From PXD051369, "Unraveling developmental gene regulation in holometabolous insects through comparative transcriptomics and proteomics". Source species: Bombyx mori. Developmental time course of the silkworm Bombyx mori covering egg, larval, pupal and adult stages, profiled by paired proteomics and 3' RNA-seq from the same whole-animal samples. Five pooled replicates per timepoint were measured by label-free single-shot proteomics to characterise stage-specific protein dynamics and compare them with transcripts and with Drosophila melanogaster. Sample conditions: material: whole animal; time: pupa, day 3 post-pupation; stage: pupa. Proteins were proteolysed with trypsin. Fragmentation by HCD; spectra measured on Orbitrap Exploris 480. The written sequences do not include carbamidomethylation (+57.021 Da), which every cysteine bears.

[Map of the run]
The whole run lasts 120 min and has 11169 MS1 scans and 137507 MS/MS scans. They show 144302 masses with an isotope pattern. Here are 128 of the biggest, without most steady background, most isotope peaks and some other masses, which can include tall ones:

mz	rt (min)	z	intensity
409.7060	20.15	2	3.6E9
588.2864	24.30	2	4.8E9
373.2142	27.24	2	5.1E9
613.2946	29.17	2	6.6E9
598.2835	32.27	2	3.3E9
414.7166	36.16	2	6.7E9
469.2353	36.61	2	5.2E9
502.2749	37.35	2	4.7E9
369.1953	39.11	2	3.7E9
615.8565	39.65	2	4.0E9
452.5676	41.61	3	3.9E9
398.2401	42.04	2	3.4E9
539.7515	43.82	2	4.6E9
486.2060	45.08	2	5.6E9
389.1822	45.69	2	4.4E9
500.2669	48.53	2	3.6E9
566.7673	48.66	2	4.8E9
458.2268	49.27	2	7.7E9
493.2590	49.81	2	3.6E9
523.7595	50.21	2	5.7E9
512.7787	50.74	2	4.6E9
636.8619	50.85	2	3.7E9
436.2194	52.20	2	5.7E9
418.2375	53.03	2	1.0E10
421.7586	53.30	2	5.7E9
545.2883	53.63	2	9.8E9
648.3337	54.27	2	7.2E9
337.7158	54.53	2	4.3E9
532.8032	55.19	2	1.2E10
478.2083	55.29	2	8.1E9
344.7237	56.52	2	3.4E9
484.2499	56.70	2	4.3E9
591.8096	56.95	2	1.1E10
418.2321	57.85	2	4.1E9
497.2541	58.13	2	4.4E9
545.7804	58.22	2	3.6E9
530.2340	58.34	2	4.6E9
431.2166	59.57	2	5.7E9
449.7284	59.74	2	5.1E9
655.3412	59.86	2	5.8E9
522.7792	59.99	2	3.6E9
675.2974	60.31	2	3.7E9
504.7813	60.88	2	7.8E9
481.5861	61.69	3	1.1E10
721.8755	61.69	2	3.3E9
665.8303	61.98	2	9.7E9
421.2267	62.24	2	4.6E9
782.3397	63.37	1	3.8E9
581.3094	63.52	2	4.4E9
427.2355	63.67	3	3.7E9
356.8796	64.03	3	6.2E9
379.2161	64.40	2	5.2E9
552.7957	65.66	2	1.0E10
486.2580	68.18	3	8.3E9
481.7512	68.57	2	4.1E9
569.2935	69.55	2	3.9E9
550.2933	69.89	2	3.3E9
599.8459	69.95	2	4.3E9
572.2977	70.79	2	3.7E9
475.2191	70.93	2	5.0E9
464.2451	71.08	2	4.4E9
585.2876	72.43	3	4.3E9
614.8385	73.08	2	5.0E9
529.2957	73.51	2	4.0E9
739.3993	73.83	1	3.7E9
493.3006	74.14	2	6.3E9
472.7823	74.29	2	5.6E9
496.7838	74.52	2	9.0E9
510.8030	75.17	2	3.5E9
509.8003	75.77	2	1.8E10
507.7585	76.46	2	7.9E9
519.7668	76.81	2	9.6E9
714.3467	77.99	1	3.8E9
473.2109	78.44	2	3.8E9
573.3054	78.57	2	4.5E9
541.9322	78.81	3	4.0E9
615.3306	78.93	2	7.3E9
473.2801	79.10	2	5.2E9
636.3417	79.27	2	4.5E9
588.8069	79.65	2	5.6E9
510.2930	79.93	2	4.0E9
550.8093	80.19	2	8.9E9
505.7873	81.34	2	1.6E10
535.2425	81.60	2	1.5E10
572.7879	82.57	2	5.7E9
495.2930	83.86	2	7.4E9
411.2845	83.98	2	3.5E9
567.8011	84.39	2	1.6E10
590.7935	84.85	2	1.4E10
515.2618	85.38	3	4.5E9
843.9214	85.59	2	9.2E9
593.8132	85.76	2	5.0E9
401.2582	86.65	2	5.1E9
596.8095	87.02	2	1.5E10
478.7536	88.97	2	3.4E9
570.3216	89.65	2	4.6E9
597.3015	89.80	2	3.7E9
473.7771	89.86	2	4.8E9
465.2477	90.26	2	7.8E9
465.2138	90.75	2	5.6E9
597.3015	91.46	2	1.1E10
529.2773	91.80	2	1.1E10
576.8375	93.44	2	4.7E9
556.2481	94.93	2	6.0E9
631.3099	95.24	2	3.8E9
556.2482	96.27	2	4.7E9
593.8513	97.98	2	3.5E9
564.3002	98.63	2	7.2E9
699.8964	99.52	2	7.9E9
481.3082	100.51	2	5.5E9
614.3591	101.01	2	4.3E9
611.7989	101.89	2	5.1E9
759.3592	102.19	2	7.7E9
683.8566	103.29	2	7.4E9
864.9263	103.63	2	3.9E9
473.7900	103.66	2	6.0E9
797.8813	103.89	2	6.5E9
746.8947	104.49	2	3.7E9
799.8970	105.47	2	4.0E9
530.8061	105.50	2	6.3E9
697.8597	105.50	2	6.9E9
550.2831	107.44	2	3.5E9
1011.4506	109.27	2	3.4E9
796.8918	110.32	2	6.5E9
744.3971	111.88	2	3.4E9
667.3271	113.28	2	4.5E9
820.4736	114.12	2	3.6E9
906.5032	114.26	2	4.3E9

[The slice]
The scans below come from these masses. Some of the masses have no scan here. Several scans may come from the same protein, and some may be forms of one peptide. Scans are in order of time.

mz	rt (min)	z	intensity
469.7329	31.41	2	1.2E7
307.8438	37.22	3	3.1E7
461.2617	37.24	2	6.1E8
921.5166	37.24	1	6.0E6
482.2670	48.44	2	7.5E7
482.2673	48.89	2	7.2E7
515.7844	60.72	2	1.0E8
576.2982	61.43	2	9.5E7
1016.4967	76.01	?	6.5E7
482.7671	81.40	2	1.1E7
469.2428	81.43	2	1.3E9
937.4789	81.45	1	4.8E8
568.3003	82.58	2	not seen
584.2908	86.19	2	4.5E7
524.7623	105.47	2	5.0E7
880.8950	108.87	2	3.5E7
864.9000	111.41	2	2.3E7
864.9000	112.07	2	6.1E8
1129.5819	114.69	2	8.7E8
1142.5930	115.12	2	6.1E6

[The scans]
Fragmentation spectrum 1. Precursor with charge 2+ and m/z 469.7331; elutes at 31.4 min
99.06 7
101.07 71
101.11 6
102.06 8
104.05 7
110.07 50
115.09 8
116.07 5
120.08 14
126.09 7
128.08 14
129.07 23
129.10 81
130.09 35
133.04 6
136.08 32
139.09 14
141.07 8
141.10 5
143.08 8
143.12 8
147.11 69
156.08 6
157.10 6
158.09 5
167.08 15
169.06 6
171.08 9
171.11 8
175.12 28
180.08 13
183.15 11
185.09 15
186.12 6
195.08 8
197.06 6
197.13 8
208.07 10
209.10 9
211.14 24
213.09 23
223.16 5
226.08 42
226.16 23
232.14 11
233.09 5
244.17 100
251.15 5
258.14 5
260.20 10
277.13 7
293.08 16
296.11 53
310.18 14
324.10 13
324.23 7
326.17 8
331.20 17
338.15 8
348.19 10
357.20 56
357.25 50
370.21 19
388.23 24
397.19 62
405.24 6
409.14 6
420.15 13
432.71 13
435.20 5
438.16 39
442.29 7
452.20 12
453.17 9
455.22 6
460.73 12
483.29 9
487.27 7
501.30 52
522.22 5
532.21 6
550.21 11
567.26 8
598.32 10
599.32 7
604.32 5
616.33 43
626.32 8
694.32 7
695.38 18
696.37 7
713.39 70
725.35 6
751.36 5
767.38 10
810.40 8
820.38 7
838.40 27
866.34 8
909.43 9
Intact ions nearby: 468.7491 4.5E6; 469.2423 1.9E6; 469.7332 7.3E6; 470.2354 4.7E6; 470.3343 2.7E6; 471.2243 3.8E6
Peptide call: GAN(-17.03)PDLGSPK
Conf.: 90%
Protein: GH18 domain-containing protein (100141460, A0A8R2LVZ8)
Marked peaks:
mz,ion
101.07,a2
101.11,immonium K
129.07,b2
129.10,y1-H2O
130.09,y1-NH3
141.07,internal AN(-17.03)-CO
143.12,internal LG-CO
147.11,y1
157.10,internal SP-CO
167.08,internal N(-17.03)P-CO
169.06,internal AN(-17.03)
171.11,internal LG
185.09,internal SP
195.08,internal N(-17.03)P
208.07,b3-H2O
213.09,internal PD
226.08,b3
226.16,y2-H2O
244.17,y2
258.14,internal LGS
326.17,internal PDL
331.20,y3
348.19,y7-H2O++
357.20,y7++
370.21,y4-H2O
397.19,y8-NH3++
420.15,b5-H2O
432.71,y9-NH3++
438.16,b5
460.73,parent-H2O++
483.29,y5-H2O
501.30,y5
598.32,y6-H2O
616.33,y6
713.39,y7
810.40,y8

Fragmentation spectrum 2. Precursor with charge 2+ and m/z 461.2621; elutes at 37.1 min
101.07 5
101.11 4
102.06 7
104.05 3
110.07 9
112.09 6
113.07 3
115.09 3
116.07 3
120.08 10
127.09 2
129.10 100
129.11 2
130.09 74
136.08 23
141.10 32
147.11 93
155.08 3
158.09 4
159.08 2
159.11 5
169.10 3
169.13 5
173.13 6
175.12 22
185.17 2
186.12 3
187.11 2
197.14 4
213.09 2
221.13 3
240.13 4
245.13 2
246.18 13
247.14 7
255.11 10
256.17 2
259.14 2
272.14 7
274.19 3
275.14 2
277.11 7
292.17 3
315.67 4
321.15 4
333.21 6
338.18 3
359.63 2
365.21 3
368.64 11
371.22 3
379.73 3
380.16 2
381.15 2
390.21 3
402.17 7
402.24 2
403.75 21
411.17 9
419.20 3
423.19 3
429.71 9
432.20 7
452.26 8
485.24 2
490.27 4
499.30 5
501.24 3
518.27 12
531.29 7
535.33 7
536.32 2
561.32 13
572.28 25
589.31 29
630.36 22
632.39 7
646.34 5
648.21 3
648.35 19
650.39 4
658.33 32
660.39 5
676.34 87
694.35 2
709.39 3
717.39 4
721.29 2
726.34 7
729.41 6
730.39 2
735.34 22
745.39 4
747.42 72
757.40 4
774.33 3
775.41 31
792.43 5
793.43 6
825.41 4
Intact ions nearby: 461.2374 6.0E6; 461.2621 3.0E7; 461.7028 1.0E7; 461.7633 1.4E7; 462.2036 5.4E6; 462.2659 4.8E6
Peptide call: DRFVASVK
Conf.: 99%
Protein: GH18 domain-containing protein (100141460, A0A8R2LVZ8)
Marked peaks:
mz,ion
101.11,immonium K
112.09,immonium R-NH3
120.08,immonium F
129.10,y1-H2O
129.11,immonium R
130.09,y1-NH3
147.11,y1
159.08,internal AS
159.11,internal SV-CO
169.10,internal SV-H2O
187.11,internal SV
246.18,y2
247.14,internal FV
255.11,b2-NH3
272.14,b2
333.21,y3
403.75,y7++
419.20,b3
452.26,parent-H2O++
501.24,b4-NH3
518.27,b4
561.32,a5
572.28,b5-NH3
589.31,b5
648.35,a6
650.39,y6
658.33,b6-H2O
676.34,b6
747.42,a7
757.40,b7-H2O
775.41,b7

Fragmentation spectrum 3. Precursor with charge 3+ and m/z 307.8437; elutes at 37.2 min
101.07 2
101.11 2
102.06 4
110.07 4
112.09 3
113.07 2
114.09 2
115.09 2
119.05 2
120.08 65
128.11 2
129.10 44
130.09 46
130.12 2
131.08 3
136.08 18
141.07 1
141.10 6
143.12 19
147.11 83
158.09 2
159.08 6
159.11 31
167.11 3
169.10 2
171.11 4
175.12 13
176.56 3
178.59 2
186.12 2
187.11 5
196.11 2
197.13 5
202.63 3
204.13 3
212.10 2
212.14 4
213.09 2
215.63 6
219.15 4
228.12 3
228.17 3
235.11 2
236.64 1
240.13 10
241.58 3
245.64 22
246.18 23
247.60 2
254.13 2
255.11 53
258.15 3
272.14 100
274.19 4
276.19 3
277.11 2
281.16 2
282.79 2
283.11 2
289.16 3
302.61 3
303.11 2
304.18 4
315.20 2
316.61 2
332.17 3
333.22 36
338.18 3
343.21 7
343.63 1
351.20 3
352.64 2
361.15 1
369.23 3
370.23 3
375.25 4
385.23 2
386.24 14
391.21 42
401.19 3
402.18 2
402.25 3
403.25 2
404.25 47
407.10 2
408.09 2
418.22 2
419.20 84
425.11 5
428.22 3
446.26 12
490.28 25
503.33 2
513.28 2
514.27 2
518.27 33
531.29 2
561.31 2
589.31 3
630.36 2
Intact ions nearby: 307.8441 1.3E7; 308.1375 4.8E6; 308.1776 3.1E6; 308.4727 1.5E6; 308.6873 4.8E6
The same neutral mass as scan 2, in a different charge state and at about the same time. Recurring here: that scan's b2, b3, b4, b5, y1, y2 and y3.
Peptide call: DRFVASVK
Conf.: 99%
Protein: GH18 domain-containing protein (100141460, A0A8R2LVZ8)
Marked peaks:
mz,ion
101.11,immonium K
112.09,immonium R-NH3
120.08,immonium F
129.10,y1-H2O
130.09,y1-NH3
141.07,internal AS-H2O
143.12,internal VA-CO
147.11,y1
159.08,internal AS
159.11,internal SV-CO
167.11,y3++
169.10,internal SV-H2O
171.11,internal VA
187.11,internal SV
202.63,y4++
228.17,y2-H2O
240.13,internal VAS-H2O
246.18,y2
254.13,b2-H2O
255.11,b2-NH3
258.15,internal VAS
272.14,b2
304.18,internal RF
315.20,y3-H2O
333.22,y3
386.24,y4-H2O
391.21,a3
401.19,b3-H2O
402.18,b3-NH3
403.25,internal RFV
404.25,y4
419.20,b3
490.28,a4
503.33,y5
518.27,b4
561.31,a5
589.31,b5

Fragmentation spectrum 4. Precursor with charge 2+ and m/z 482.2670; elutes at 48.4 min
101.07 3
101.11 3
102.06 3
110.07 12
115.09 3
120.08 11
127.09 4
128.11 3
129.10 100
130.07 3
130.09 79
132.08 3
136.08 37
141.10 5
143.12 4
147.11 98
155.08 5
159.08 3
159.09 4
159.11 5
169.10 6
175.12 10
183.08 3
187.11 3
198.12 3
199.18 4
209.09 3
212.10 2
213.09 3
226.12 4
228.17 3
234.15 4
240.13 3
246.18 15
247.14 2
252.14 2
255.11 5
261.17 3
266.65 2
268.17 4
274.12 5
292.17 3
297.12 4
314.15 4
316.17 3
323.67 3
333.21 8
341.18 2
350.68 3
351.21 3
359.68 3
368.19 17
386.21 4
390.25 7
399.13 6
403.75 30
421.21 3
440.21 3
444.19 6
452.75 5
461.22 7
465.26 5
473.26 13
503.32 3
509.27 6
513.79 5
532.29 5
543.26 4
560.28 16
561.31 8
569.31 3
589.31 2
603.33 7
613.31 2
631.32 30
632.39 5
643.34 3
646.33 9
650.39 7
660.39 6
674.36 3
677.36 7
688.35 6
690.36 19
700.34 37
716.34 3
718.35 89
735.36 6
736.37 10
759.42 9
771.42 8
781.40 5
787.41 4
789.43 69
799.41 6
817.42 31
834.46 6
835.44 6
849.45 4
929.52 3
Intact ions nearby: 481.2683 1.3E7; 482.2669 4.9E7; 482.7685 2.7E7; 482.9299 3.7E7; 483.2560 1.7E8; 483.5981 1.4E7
Compared with scan 2, this peptide measures about 42.01 Da heavier. Shared peaks include that scan's y1, y2, y3, y6 and y7++. Moved by the same mass: that scan's b2 to 314.15, b3 to 461.22, b4 to 560.28, b5 to 631.32, b6 to 718.35.
Peptide call: (+42.01)-DRFVASVK
Conf.: 90%
Protein: GH18 domain-containing protein (100141460, A0A8R2LVZ8)
Marked peaks:
mz,ion
101.11,immonium K
120.08,immonium F
129.10,y1-H2O
130.09,y1-NH3
147.11,y1
159.08,internal AS
159.11,internal SV-CO
169.10,internal SV-H2O
187.11,internal SV
228.17,y2-H2O
246.18,y2
247.14,internal FV
297.12,b2-NH3
314.15,b2
316.17,b5++
333.21,y3
350.68,b6-H2O++
359.68,b6++
403.75,y7++
444.19,b3-NH3
461.22,b3
473.26,parent-H2O++
503.32,y5
532.29,a4
560.28,b4
603.33,a5
613.31,b5-H2O
631.32,b5
650.39,y6
690.36,a6
700.34,b6-H2O
718.35,b6
789.43,a7
799.41,b7-H2O
817.42,b7

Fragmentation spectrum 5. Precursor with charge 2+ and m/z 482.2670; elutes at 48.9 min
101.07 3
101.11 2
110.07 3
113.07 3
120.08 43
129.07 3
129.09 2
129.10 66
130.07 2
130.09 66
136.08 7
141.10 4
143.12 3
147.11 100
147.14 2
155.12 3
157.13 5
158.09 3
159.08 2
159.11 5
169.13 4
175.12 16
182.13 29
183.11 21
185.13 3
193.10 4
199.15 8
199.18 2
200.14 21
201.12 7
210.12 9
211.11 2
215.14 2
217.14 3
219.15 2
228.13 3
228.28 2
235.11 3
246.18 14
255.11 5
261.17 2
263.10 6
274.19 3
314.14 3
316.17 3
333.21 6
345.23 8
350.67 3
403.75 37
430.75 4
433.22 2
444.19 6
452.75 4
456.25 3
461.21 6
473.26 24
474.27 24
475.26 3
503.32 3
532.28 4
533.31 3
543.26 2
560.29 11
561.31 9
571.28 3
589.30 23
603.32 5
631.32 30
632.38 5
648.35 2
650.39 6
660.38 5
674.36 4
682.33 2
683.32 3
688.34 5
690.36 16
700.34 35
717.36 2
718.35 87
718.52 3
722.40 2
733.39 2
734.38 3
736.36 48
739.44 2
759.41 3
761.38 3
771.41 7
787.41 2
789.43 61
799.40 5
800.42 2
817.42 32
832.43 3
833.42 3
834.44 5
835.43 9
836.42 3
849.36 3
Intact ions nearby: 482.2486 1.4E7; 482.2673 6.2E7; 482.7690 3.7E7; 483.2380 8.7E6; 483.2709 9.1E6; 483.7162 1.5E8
Same precursor as scan 4. Shared peaks include scan 4's b6, b7, y1, y2, y3, y5, y6 and y7++.
Peptide call: (+42.01)-DRFVASVK
Conf.: 80%
Other contenders: another sequence or form (confidence 20%)
Protein: GH18 domain-containing protein (100141460, A0A8R2LVZ8), if the peptide is right
Marked peaks:
mz,ion
101.11,immonium K
120.08,immonium F
129.10,y1-H2O
130.09,y1-NH3
147.11,y1
159.08,internal AS
246.18,y2
314.14,b2
316.17,b5++
333.21,y3
350.67,b6-H2O++
403.75,y7++
433.22,a3
444.19,b3-NH3
461.21,b3
473.26,parent-H2O++
503.32,y5
543.26,b4-NH3
560.29,b4
603.32,a5
631.32,b5
632.38,y6-H2O
650.39,y6
690.36,a6
700.34,b6-H2O
718.35,b6
789.43,a7
799.40,b7-H2O
817.42,b7

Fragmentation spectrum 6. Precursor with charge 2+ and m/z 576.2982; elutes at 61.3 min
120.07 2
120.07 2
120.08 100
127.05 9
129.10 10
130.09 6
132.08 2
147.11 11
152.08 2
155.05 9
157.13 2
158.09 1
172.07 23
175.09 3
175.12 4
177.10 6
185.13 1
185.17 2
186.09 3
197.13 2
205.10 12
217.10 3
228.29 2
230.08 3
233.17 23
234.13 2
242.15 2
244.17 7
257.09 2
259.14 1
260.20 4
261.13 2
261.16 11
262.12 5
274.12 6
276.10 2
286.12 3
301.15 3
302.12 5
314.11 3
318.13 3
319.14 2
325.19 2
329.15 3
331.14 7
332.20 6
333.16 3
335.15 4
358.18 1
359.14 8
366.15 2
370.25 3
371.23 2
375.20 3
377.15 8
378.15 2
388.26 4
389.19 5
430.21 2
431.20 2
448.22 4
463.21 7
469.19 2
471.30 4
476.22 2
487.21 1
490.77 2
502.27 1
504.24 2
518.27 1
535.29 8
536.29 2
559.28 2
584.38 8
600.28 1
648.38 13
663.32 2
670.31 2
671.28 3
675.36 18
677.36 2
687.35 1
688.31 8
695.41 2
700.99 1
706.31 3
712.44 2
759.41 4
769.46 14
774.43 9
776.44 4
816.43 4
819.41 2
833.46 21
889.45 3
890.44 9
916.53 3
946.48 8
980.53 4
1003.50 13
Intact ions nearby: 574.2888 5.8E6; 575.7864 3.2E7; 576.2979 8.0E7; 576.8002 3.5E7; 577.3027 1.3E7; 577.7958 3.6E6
Peptide call: GNFGQLM(+15.99)QLK
Conf.: 99%
Protein: GH18 domain-containing protein (100141460, A0A8R2LVZ8)
Marked peaks:
mz,ion
120.08,immonium F
129.10,y1-H2O
130.09,y1-NH3
147.11,y1
155.05,b2-NH3
158.09,internal GQ-CO
172.07,b2
186.09,internal GQ
242.15,internal QL
260.20,y2
261.13,internal LM(+15.99)
276.10,internal M(+15.99)Q
302.12,b3-NH3
319.14,b3
333.16,internal FGQ
359.14,b4-NH3
370.25,y3-H2O
371.23,y3-NH3
388.26,y3
389.19,internal QLM(+15.99)
471.30,y4-CH4SO
490.77,y8++
502.27,internal LM(+15.99)QL
518.27,y4-NH3
535.29,y4
584.38,y5-CH4SO
600.28,b6-NH3
648.38,y5
712.44,y6-CH4SO
759.41,y6-NH3
769.46,y7-CH4SO
776.44,y6
816.43,y7-NH3
833.46,y7
916.53,y8-CH4SO
980.53,y8
Looks chimeric with: FGGDVVLQCR (2+), giving y1 175.12, b2 205.10, b3 262.12, y2 335.15, b4 377.15, y3 463.21, b5 476.22, y5 675.36, y6 774.43, y7 889.45, y8 946.48, y9 1003.50

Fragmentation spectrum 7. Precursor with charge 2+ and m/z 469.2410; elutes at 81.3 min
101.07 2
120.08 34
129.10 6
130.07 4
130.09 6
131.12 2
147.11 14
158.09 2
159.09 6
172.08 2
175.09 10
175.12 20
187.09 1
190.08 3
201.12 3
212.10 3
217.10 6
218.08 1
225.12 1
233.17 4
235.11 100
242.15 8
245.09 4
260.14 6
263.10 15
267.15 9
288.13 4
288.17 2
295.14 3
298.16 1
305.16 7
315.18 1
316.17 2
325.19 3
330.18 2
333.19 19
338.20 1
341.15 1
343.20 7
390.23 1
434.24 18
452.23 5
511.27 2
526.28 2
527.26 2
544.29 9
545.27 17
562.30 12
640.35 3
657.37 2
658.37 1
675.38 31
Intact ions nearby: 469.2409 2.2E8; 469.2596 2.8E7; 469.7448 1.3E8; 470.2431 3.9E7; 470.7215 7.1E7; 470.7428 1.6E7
Peptide call: DFLQTWK
Conf.: 99%
Protein: GH18 domain-containing protein (100141460, A0A8R2LVZ8)
Marked peaks:
mz,ion
101.07,immonium Q
120.08,immonium F
129.10,y1-H2O
130.09,y1-NH3
147.11,y1
159.09,immonium W
235.11,a2
242.15,internal LQ
245.09,b2-H2O
260.14,internal TW-CO
263.10,b2
288.13,internal TW
315.18,y2-H2O
316.17,y2-NH3
325.19,internal LQT-H2O
333.19,y2
338.20,y5++
343.20,internal LQT
434.24,y3
544.29,y4-H2O
545.27,y4-NH3
562.30,y4
657.37,y5-H2O
675.38,y5

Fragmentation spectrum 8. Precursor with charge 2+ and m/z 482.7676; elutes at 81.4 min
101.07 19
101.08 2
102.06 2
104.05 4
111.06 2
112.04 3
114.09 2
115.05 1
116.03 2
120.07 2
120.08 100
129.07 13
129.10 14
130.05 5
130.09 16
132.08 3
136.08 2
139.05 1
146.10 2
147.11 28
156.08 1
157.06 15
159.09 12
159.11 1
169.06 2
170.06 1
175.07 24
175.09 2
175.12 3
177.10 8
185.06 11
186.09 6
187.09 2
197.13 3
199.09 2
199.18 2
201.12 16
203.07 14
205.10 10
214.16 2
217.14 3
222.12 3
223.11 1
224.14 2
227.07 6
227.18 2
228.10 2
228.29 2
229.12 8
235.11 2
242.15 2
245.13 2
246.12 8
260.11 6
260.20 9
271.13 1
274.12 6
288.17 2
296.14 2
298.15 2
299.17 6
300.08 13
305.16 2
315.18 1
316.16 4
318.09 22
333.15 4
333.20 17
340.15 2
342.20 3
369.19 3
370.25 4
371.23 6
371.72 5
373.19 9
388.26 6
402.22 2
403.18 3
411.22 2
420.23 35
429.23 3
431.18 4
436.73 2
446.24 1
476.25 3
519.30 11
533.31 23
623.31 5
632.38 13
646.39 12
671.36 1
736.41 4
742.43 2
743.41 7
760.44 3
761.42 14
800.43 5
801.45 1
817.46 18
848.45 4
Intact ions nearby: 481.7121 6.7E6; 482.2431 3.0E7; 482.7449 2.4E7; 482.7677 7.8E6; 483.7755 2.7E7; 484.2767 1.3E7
Relative to scan 6, the neutral mass is about 187.06 Da lighter. The peaks in common include that scan's y1, y2 and y3.
Peptide call: FGQLMQLK
Conf.: 99%
Protein: GH18 domain-containing protein (100141460, A0A8R2LVZ8)
Marked peaks:
mz,ion
101.07,immonium Q
104.05,immonium M
120.08,immonium F
129.10,y1-H2O
130.09,y1-NH3
147.11,y1
177.10,a2
187.09,b2-H2O
205.10,b2
260.20,y2
299.17,internal GQL
305.16,a3
333.15,b3
370.25,y3-H2O
371.23,y3-NH3
373.19,internal QLM
388.26,y3
446.24,b4
519.30,y4
632.38,y5
743.41,y6-NH3
760.44,y6
800.43,y7-NH3
817.46,y7

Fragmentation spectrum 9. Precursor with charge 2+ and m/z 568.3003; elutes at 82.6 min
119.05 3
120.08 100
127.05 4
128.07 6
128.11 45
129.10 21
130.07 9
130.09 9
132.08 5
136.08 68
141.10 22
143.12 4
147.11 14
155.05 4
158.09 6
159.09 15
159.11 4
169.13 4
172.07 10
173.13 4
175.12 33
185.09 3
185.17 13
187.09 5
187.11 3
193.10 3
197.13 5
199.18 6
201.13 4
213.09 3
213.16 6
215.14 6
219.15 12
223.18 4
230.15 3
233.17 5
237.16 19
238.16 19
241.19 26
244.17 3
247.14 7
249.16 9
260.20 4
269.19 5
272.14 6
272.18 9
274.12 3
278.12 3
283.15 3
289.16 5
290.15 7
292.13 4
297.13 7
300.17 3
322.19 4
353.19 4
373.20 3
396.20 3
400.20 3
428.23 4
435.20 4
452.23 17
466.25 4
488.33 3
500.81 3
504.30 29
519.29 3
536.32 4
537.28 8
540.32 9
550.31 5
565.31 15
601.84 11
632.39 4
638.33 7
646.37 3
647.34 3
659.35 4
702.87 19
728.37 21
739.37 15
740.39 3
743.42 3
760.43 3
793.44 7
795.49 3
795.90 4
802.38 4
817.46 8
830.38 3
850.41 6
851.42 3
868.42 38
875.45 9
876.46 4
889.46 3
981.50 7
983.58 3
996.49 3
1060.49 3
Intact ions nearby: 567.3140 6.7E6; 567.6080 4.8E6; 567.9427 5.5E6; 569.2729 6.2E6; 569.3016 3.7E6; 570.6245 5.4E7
Relative to scan 6, the neutral mass is about 16.00 Da lighter. The peaks in common include scan 6's b2, y1 and y2. Shifted by that mass: scan 6's y4 to 519.29, y5 to 632.39, y6 to 760.43, y7 to 817.46.
Peptide call: GNFGQLMQLK
Conf.: 99%
Protein: GH18 domain-containing protein (100141460, A0A8R2LVZ8)
Marked peaks:
mz,ion
120.08,immonium F
129.10,y1-H2O
130.09,y1-NH3
147.11,y1
155.05,b2-NH3
172.07,b2
260.20,y2
519.29,y4
632.39,y5
743.42,y6-NH3
760.43,y6
817.46,y7

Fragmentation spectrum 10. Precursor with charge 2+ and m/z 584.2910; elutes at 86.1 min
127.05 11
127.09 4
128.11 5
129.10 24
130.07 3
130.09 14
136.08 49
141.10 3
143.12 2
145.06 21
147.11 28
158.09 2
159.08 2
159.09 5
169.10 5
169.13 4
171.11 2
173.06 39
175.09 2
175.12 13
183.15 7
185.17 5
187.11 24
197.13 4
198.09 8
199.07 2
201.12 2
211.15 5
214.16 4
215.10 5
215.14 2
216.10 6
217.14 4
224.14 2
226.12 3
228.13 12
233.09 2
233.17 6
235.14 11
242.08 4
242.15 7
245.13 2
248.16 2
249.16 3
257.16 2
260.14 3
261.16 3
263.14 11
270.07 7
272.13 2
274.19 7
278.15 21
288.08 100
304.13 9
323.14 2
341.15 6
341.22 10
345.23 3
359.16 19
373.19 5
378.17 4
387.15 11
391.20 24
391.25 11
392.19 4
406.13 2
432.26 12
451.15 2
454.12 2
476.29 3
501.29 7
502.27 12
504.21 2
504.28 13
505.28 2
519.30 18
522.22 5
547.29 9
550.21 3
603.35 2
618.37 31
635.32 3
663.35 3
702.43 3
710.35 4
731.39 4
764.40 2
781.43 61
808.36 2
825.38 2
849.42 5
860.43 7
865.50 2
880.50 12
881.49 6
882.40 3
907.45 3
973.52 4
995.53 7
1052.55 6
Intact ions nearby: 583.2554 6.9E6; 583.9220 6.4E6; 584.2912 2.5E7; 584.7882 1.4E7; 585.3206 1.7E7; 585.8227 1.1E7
Peptide call: DGDVYVQLMK
Conf.: 99%
Protein: GH18 domain-containing protein (100141460, A0A8R2LVZ8)
Marked peaks:
mz,ion
129.10,y1-H2O
130.09,y1-NH3
136.08,immonium Y
145.06,a2
147.11,y1
173.06,b2
187.11,internal DV-CO
214.16,internal QL-CO
215.10,internal DV
217.14,internal LM-CO
228.13,internal VQ
235.14,internal VY-CO
242.15,internal QL
245.13,internal LM
260.14,y2-H2O
263.14,internal VY
270.07,b3-H2O
272.13,internal GDV
278.15,y2
288.08,b3
341.22,internal VQL
359.16,a4
373.19,internal QLM
378.17,internal DVY
387.15,b4
391.20,internal YVQ
501.29,y4-H2O
502.27,y4-NH3
504.28,internal YVQL
519.30,y4
522.22,a5
550.21,b5
618.37,y5
764.40,y6-NH3
781.43,y6
880.50,y7
995.53,y8
1052.55,y9

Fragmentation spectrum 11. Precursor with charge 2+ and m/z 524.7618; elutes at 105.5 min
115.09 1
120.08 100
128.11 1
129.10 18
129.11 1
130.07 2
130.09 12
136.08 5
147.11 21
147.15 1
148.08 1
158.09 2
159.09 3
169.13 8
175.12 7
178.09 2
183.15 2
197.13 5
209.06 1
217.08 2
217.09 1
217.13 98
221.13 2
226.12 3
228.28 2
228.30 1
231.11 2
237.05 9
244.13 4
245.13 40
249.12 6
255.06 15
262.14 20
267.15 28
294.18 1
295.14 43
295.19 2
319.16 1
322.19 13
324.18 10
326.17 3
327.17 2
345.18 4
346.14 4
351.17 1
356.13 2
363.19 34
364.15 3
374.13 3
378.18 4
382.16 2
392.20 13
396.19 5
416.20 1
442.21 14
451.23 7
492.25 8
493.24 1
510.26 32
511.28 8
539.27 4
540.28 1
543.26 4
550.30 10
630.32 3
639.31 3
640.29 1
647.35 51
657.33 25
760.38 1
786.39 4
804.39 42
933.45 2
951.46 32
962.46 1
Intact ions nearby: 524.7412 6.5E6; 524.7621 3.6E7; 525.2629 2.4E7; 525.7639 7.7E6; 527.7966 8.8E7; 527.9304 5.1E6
Peptide call: PFFFFTDK
Conf.: 99%
Protein: GH18 domain-containing protein (100141460, A0A8R2LVZ8)
Marked peaks:
mz,ion
120.08,immonium F
129.10,y1-H2O
130.09,y1-NH3
147.11,y1
217.08,internal TD
217.13,a2
221.13,internal FT-CO
231.11,internal FT-H2O
244.13,y2-H2O
245.13,b2
249.12,internal FT
262.14,y2
267.15,internal FF-CO
295.14,internal FF
345.18,y3-H2O
346.14,internal FTD-H2O
363.19,y3
364.15,internal FTD
378.18,internal FFT-H2O
392.20,b3
396.19,internal FFT
442.21,internal FFF
492.25,y4-H2O
510.26,y4
539.27,b4
543.26,internal FFFT
639.31,y5-H2O
657.33,y5
786.39,y6-H2O
804.39,y6
933.45,y7-H2O
951.46,y7

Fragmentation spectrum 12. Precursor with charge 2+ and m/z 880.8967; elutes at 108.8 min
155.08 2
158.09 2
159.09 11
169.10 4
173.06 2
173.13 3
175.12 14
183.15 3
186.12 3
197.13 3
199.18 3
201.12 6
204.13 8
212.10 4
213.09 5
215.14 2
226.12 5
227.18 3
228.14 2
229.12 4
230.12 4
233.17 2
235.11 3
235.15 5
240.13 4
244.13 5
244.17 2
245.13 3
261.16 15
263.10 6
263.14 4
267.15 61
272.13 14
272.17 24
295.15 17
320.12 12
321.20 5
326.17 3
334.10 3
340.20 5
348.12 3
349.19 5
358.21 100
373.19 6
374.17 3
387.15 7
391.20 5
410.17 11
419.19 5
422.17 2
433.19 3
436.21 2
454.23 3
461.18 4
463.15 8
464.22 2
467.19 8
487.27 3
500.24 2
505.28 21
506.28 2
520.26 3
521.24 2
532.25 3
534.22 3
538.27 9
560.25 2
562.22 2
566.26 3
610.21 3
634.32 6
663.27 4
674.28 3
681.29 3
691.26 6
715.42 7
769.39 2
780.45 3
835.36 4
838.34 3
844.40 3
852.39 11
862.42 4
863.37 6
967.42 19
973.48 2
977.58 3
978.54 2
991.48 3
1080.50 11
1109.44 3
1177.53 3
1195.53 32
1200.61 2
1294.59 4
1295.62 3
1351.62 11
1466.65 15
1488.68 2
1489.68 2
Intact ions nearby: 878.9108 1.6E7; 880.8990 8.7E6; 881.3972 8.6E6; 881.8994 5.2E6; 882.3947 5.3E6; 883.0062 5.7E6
Peptide call: FFDGVDIDW(+31.99)EFPGGK
Conf.: 90%
Protein: GH18 domain-containing protein (100141460, A0A8R2LVZ8)
Marked peaks:
mz,ion
155.08,internal PG
159.09,immonium W
173.06,internal DG
186.12,y2-H2O
201.12,internal DI-CO
204.13,y2
212.10,internal PGG
229.12,internal DI
235.11,internal FD-CO
244.13,y3-NH3
245.13,internal FP
261.16,y3
263.10,internal FD
267.15,a2
272.13,internal DGV
295.15,b2
320.12,internal FDG
334.10,internal DW(+31.99)
340.20,y4-H2O
348.12,internal W(+31.99)E
358.21,y4
374.17,internal EFP
387.15,internal DGVD
410.17,b3
419.19,internal FDGV
463.15,internal DW(+31.99)E
467.19,b4
505.28,y5
538.27,a5
562.22,internal DIDW(+31.99)
566.26,b5
634.32,y6
681.29,b6
835.36,y7-NH3
852.39,y7
967.42,y8
1080.50,y9
1177.53,y10-H2O
1195.53,y10
1294.59,y11
1351.62,y12
1466.65,y13

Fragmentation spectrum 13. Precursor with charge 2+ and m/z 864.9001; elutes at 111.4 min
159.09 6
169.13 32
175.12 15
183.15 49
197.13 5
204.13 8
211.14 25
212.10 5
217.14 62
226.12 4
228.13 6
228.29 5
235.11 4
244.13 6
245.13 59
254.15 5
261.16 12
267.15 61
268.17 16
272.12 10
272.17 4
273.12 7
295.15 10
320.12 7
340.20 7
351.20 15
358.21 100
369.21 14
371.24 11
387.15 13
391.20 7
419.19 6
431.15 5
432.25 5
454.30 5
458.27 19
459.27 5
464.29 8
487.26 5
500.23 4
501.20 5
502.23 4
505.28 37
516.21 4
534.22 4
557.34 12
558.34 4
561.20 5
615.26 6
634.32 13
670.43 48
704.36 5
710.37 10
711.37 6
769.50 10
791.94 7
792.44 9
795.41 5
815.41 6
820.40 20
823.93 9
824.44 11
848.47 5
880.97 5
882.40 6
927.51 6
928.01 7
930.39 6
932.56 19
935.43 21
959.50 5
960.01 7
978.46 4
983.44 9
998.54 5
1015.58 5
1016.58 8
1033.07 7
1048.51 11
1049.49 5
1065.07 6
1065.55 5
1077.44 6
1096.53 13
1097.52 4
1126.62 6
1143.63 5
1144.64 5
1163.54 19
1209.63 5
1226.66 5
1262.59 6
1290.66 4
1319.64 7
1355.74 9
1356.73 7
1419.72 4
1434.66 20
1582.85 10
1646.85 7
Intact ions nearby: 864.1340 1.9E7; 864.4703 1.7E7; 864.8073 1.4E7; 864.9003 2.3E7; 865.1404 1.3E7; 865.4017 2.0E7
Compared with scan 12, the neutral mass is about 31.99 Da lighter. Recurring here: scan 12's b2, y2, y3, y4, y5 and y6. Shifted by that mass: scan 12's y7 to 820.40, y8 to 935.43, y9 to 1048.51, y10 to 1163.54, y13 to 1434.66.
Peptide call: FFDGVDIDWEFPGGK
Conf.: 99%
Protein: GH18 domain-containing protein (100141460, A0A8R2LVZ8)
Marked peaks:
mz,ion
159.09,immonium W
204.13,y2
212.10,internal PGG
244.13,y3-NH3
261.16,y3
267.15,a2
272.12,internal DGV
295.15,b2
320.12,internal FDG
340.20,y4-H2O
358.21,y4
387.15,internal DGVD
431.15,internal DWE
505.28,y5
634.32,y6
820.40,y7
935.43,y8
1048.51,y9
1163.54,y10
1434.66,y13

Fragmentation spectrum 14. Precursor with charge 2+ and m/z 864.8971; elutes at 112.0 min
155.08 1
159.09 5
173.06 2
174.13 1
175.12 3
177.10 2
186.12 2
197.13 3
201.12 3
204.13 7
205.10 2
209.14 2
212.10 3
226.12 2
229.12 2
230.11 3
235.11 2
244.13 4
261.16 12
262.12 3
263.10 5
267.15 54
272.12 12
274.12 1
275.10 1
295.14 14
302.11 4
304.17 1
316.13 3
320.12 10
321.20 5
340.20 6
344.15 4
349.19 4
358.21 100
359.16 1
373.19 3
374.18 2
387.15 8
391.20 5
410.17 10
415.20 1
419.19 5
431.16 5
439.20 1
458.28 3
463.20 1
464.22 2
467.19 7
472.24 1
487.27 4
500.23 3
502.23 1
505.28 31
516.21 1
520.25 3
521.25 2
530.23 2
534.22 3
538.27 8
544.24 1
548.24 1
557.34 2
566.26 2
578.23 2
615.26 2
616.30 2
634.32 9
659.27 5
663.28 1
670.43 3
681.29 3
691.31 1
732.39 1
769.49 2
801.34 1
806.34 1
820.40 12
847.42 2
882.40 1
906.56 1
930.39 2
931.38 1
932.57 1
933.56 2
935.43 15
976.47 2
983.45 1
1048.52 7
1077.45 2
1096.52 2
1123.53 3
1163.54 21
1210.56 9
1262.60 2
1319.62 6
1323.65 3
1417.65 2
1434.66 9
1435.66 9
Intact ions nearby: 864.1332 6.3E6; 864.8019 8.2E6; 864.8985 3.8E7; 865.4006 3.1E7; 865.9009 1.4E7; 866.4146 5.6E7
Same precursor as scan 13. Shared peaks include scan 13's y4, y5, y6, y7, y8, y9, y10 and y13.
Peptide call: FFDGVDIDWEFPGGK
Conf.: 99%
Protein: GH18 domain-containing protein (100141460, A0A8R2LVZ8)
Marked peaks:
mz,ion
155.08,internal PG
159.09,immonium W
173.06,internal DG
186.12,y2-H2O
201.12,internal DI-CO
204.13,y2
212.10,internal PGG
229.12,internal DI
235.11,internal FD-CO
244.13,y3-NH3
261.16,y3
263.10,internal FD
267.15,a2
272.12,internal DGV
274.12,internal DW-CO
295.14,b2
302.11,internal DW
316.13,internal WE
320.12,internal FDG
340.20,y4-H2O
344.15,internal DID
358.21,y4
387.15,internal DGVD
410.17,b3
415.20,internal IDW
419.19,internal FDGV
431.16,internal DWE
439.20,a4
463.20,internal WEF
467.19,b4
505.28,y5
530.23,internal DIDW
538.27,a5
544.24,internal IDWE
566.26,b5
578.23,internal DWEF
616.30,y6-H2O
634.32,y6
663.28,b6-H2O
681.29,b6
820.40,y7
935.43,y8
1048.52,y9
1163.54,y10
1262.60,y11
1319.62,y12
1434.66,y13
1435.66,y13 M+1

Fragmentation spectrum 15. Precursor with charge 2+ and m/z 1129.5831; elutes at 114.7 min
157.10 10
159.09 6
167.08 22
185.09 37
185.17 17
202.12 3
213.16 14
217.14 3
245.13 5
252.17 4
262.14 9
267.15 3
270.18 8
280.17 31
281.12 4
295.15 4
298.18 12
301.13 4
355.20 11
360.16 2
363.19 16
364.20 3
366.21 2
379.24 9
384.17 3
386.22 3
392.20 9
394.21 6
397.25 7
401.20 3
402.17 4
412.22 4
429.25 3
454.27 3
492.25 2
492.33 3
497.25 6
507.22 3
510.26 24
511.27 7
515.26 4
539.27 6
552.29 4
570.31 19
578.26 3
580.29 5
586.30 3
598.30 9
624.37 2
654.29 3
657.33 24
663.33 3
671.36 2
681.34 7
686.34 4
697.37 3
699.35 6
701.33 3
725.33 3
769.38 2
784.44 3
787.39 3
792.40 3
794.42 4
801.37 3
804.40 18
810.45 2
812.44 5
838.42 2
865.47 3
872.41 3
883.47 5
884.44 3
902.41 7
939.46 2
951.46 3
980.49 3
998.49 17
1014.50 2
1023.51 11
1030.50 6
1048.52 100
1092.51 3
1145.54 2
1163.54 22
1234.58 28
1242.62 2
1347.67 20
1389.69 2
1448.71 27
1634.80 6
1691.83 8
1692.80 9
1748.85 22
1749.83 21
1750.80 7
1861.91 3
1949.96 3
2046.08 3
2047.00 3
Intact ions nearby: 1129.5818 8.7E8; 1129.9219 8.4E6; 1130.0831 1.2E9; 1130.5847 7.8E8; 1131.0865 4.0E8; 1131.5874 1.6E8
Relative to scan 11, the neutral mass is about 1209.64 Da heavier. Shared peaks include scan 11's y2, y3, y4, y5, y6 and y7.
Peptide call: VLPSIGGWTLADPFFFFTDK
Conf.: 99%
Protein: GH18 domain-containing protein (100141460, A0A8R2LVZ8)
Marked peaks:
mz,ion
157.10,internal PS-CO
159.09,immonium W
167.08,internal PS-H2O
185.09,internal PS
185.17,a2
213.16,b2
217.14,internal PF-CO
245.13,internal PF
262.14,y2
267.15,internal FF-CO
280.17,internal LPS-H2O
295.15,internal FF
298.18,internal LPS
301.13,internal GGW
355.20,internal PSIG
360.16,internal DPF
363.19,y3
379.24,b4-H2O
392.20,internal PFF
397.25,b4
401.20,internal TLAD
412.22,internal PSIGG
492.25,y4-H2O
507.22,internal DPFF
510.26,y4
539.27,internal PFFF
598.30,internal PSIGGW
624.37,b7
657.33,y5
686.34,internal PFFFF
787.39,internal PFFFFT
804.40,y6
810.45,b8
951.46,y7
1014.50,y18-H2O++
1023.51,y18++
1030.50,y8-H2O
1048.52,y8
1145.54,y9-H2O
1163.54,y9
1234.58,y10
1347.67,y11
1448.71,y12
1634.80,y13
1691.83,y14
1748.85,y15
1861.91,y16

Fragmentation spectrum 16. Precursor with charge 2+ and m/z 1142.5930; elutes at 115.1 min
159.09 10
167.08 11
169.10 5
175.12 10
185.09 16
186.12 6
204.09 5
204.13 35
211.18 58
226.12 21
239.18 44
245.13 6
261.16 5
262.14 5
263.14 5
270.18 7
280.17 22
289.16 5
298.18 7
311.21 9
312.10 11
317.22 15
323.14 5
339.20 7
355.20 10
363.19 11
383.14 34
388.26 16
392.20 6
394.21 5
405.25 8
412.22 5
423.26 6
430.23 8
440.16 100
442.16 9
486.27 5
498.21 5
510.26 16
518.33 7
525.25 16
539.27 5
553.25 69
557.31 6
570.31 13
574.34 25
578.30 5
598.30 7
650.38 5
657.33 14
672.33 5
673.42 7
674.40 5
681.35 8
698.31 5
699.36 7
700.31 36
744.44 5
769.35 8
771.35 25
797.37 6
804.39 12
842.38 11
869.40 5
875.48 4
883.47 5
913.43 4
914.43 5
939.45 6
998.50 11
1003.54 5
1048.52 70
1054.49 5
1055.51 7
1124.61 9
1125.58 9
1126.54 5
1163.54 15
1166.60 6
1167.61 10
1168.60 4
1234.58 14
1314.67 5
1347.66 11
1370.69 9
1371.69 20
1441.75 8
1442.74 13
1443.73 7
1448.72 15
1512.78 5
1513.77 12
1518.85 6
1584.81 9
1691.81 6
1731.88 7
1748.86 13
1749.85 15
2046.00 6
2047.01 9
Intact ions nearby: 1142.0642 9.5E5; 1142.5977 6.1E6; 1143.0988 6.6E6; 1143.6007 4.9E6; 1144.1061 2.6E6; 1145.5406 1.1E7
Relative to scan 15, the neutral mass is about 26.02 Da heavier. Shared peaks include scan 15's y5, y6, y8, y9, y10, y11, y12 and y14. Moved by the same mass: scan 15's b2 to 239.18, b4 to 423.26, b7 to 650.38.
Peptide call: (+26.02)-VLPSIGGWTLADPFFFFTDK
Conf.: 85%
Other contenders: another sequence or form (confidence 15%)
Protein: GH18 domain-containing protein (100141460, A0A8R2LVZ8)
Marked peaks:
mz,ion
159.09,immonium W
211.18,a2
239.18,b2
262.14,y2
280.17,internal LPS-H2O
298.18,internal LPS
355.20,internal PSIG
363.19,y3
392.20,internal PFF
405.25,b4-H2O
412.22,internal PSIGG
423.26,b4
510.26,y4
518.33,b5-H2O
539.27,internal PFFF
650.38,b7
657.33,y5
804.39,y6
1048.52,y8
1163.54,y9
1234.58,y10
1347.66,y11
1448.72,y12
1691.81,y14
2046.00,y18
2047.01,y18 M+1

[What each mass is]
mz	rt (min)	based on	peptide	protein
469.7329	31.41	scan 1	GAN(-17.03)PDLGSPK	GH18 domain-containing protein (A0A8R2LVZ8)
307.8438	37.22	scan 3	DRFVASVK	GH18 domain-containing protein (A0A8R2LVZ8)
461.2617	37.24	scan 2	DRFVASVK	GH18 domain-containing protein (A0A8R2LVZ8)
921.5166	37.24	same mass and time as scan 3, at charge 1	DRFVASVK	GH18 domain-containing protein (A0A8R2LVZ8)
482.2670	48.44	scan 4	(+42.01)-DRFVASVK	GH18 domain-containing protein (A0A8R2LVZ8)
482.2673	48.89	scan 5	(+42.01)-DRFVASVK (uncertain)	GH18 domain-containing protein (A0A8R2LVZ8), if the peptide is right
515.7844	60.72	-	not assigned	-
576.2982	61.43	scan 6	GNFGQLM(+15.99)QLK	GH18 domain-containing protein (A0A8R2LVZ8)
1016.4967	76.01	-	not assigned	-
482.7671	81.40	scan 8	FGQLMQLK	GH18 domain-containing protein (A0A8R2LVZ8)
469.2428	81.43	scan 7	DFLQTWK	GH18 domain-containing protein (A0A8R2LVZ8)
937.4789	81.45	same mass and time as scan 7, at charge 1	DFLQTWK	GH18 domain-containing protein (A0A8R2LVZ8)
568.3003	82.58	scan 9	GNFGQLMQLK	GH18 domain-containing protein (A0A8R2LVZ8)
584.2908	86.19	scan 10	DGDVYVQLMK	GH18 domain-containing protein (A0A8R2LVZ8)
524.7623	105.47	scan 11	PFFFFTDK	GH18 domain-containing protein (A0A8R2LVZ8)
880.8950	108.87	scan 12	FFDGVDIDW(+31.99)EFPGGK	GH18 domain-containing protein (A0A8R2LVZ8)
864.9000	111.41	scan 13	FFDGVDIDWEFPGGK	GH18 domain-containing protein (A0A8R2LVZ8)
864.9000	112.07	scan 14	FFDGVDIDWEFPGGK	GH18 domain-containing protein (A0A8R2LVZ8)
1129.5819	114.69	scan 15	VLPSIGGWTLADPFFFFTDK	GH18 domain-containing protein (A0A8R2LVZ8)
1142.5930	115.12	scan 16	(+26.02)-VLPSIGGWTLADPFFFFTDK	GH18 domain-containing protein (A0A8R2LVZ8)

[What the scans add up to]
- Scans 1, 2, 3, 4, 6, 7, 8, 9, 10, 11, 12, 13, 14, 15 and 16: 9 peptides of GH18 domain-containing protein (100141460, A0A8R2LVZ8). These scans cover residues 284-293, 301-320 and 324-373 of its 593 residues. Scan 5 may belong here too.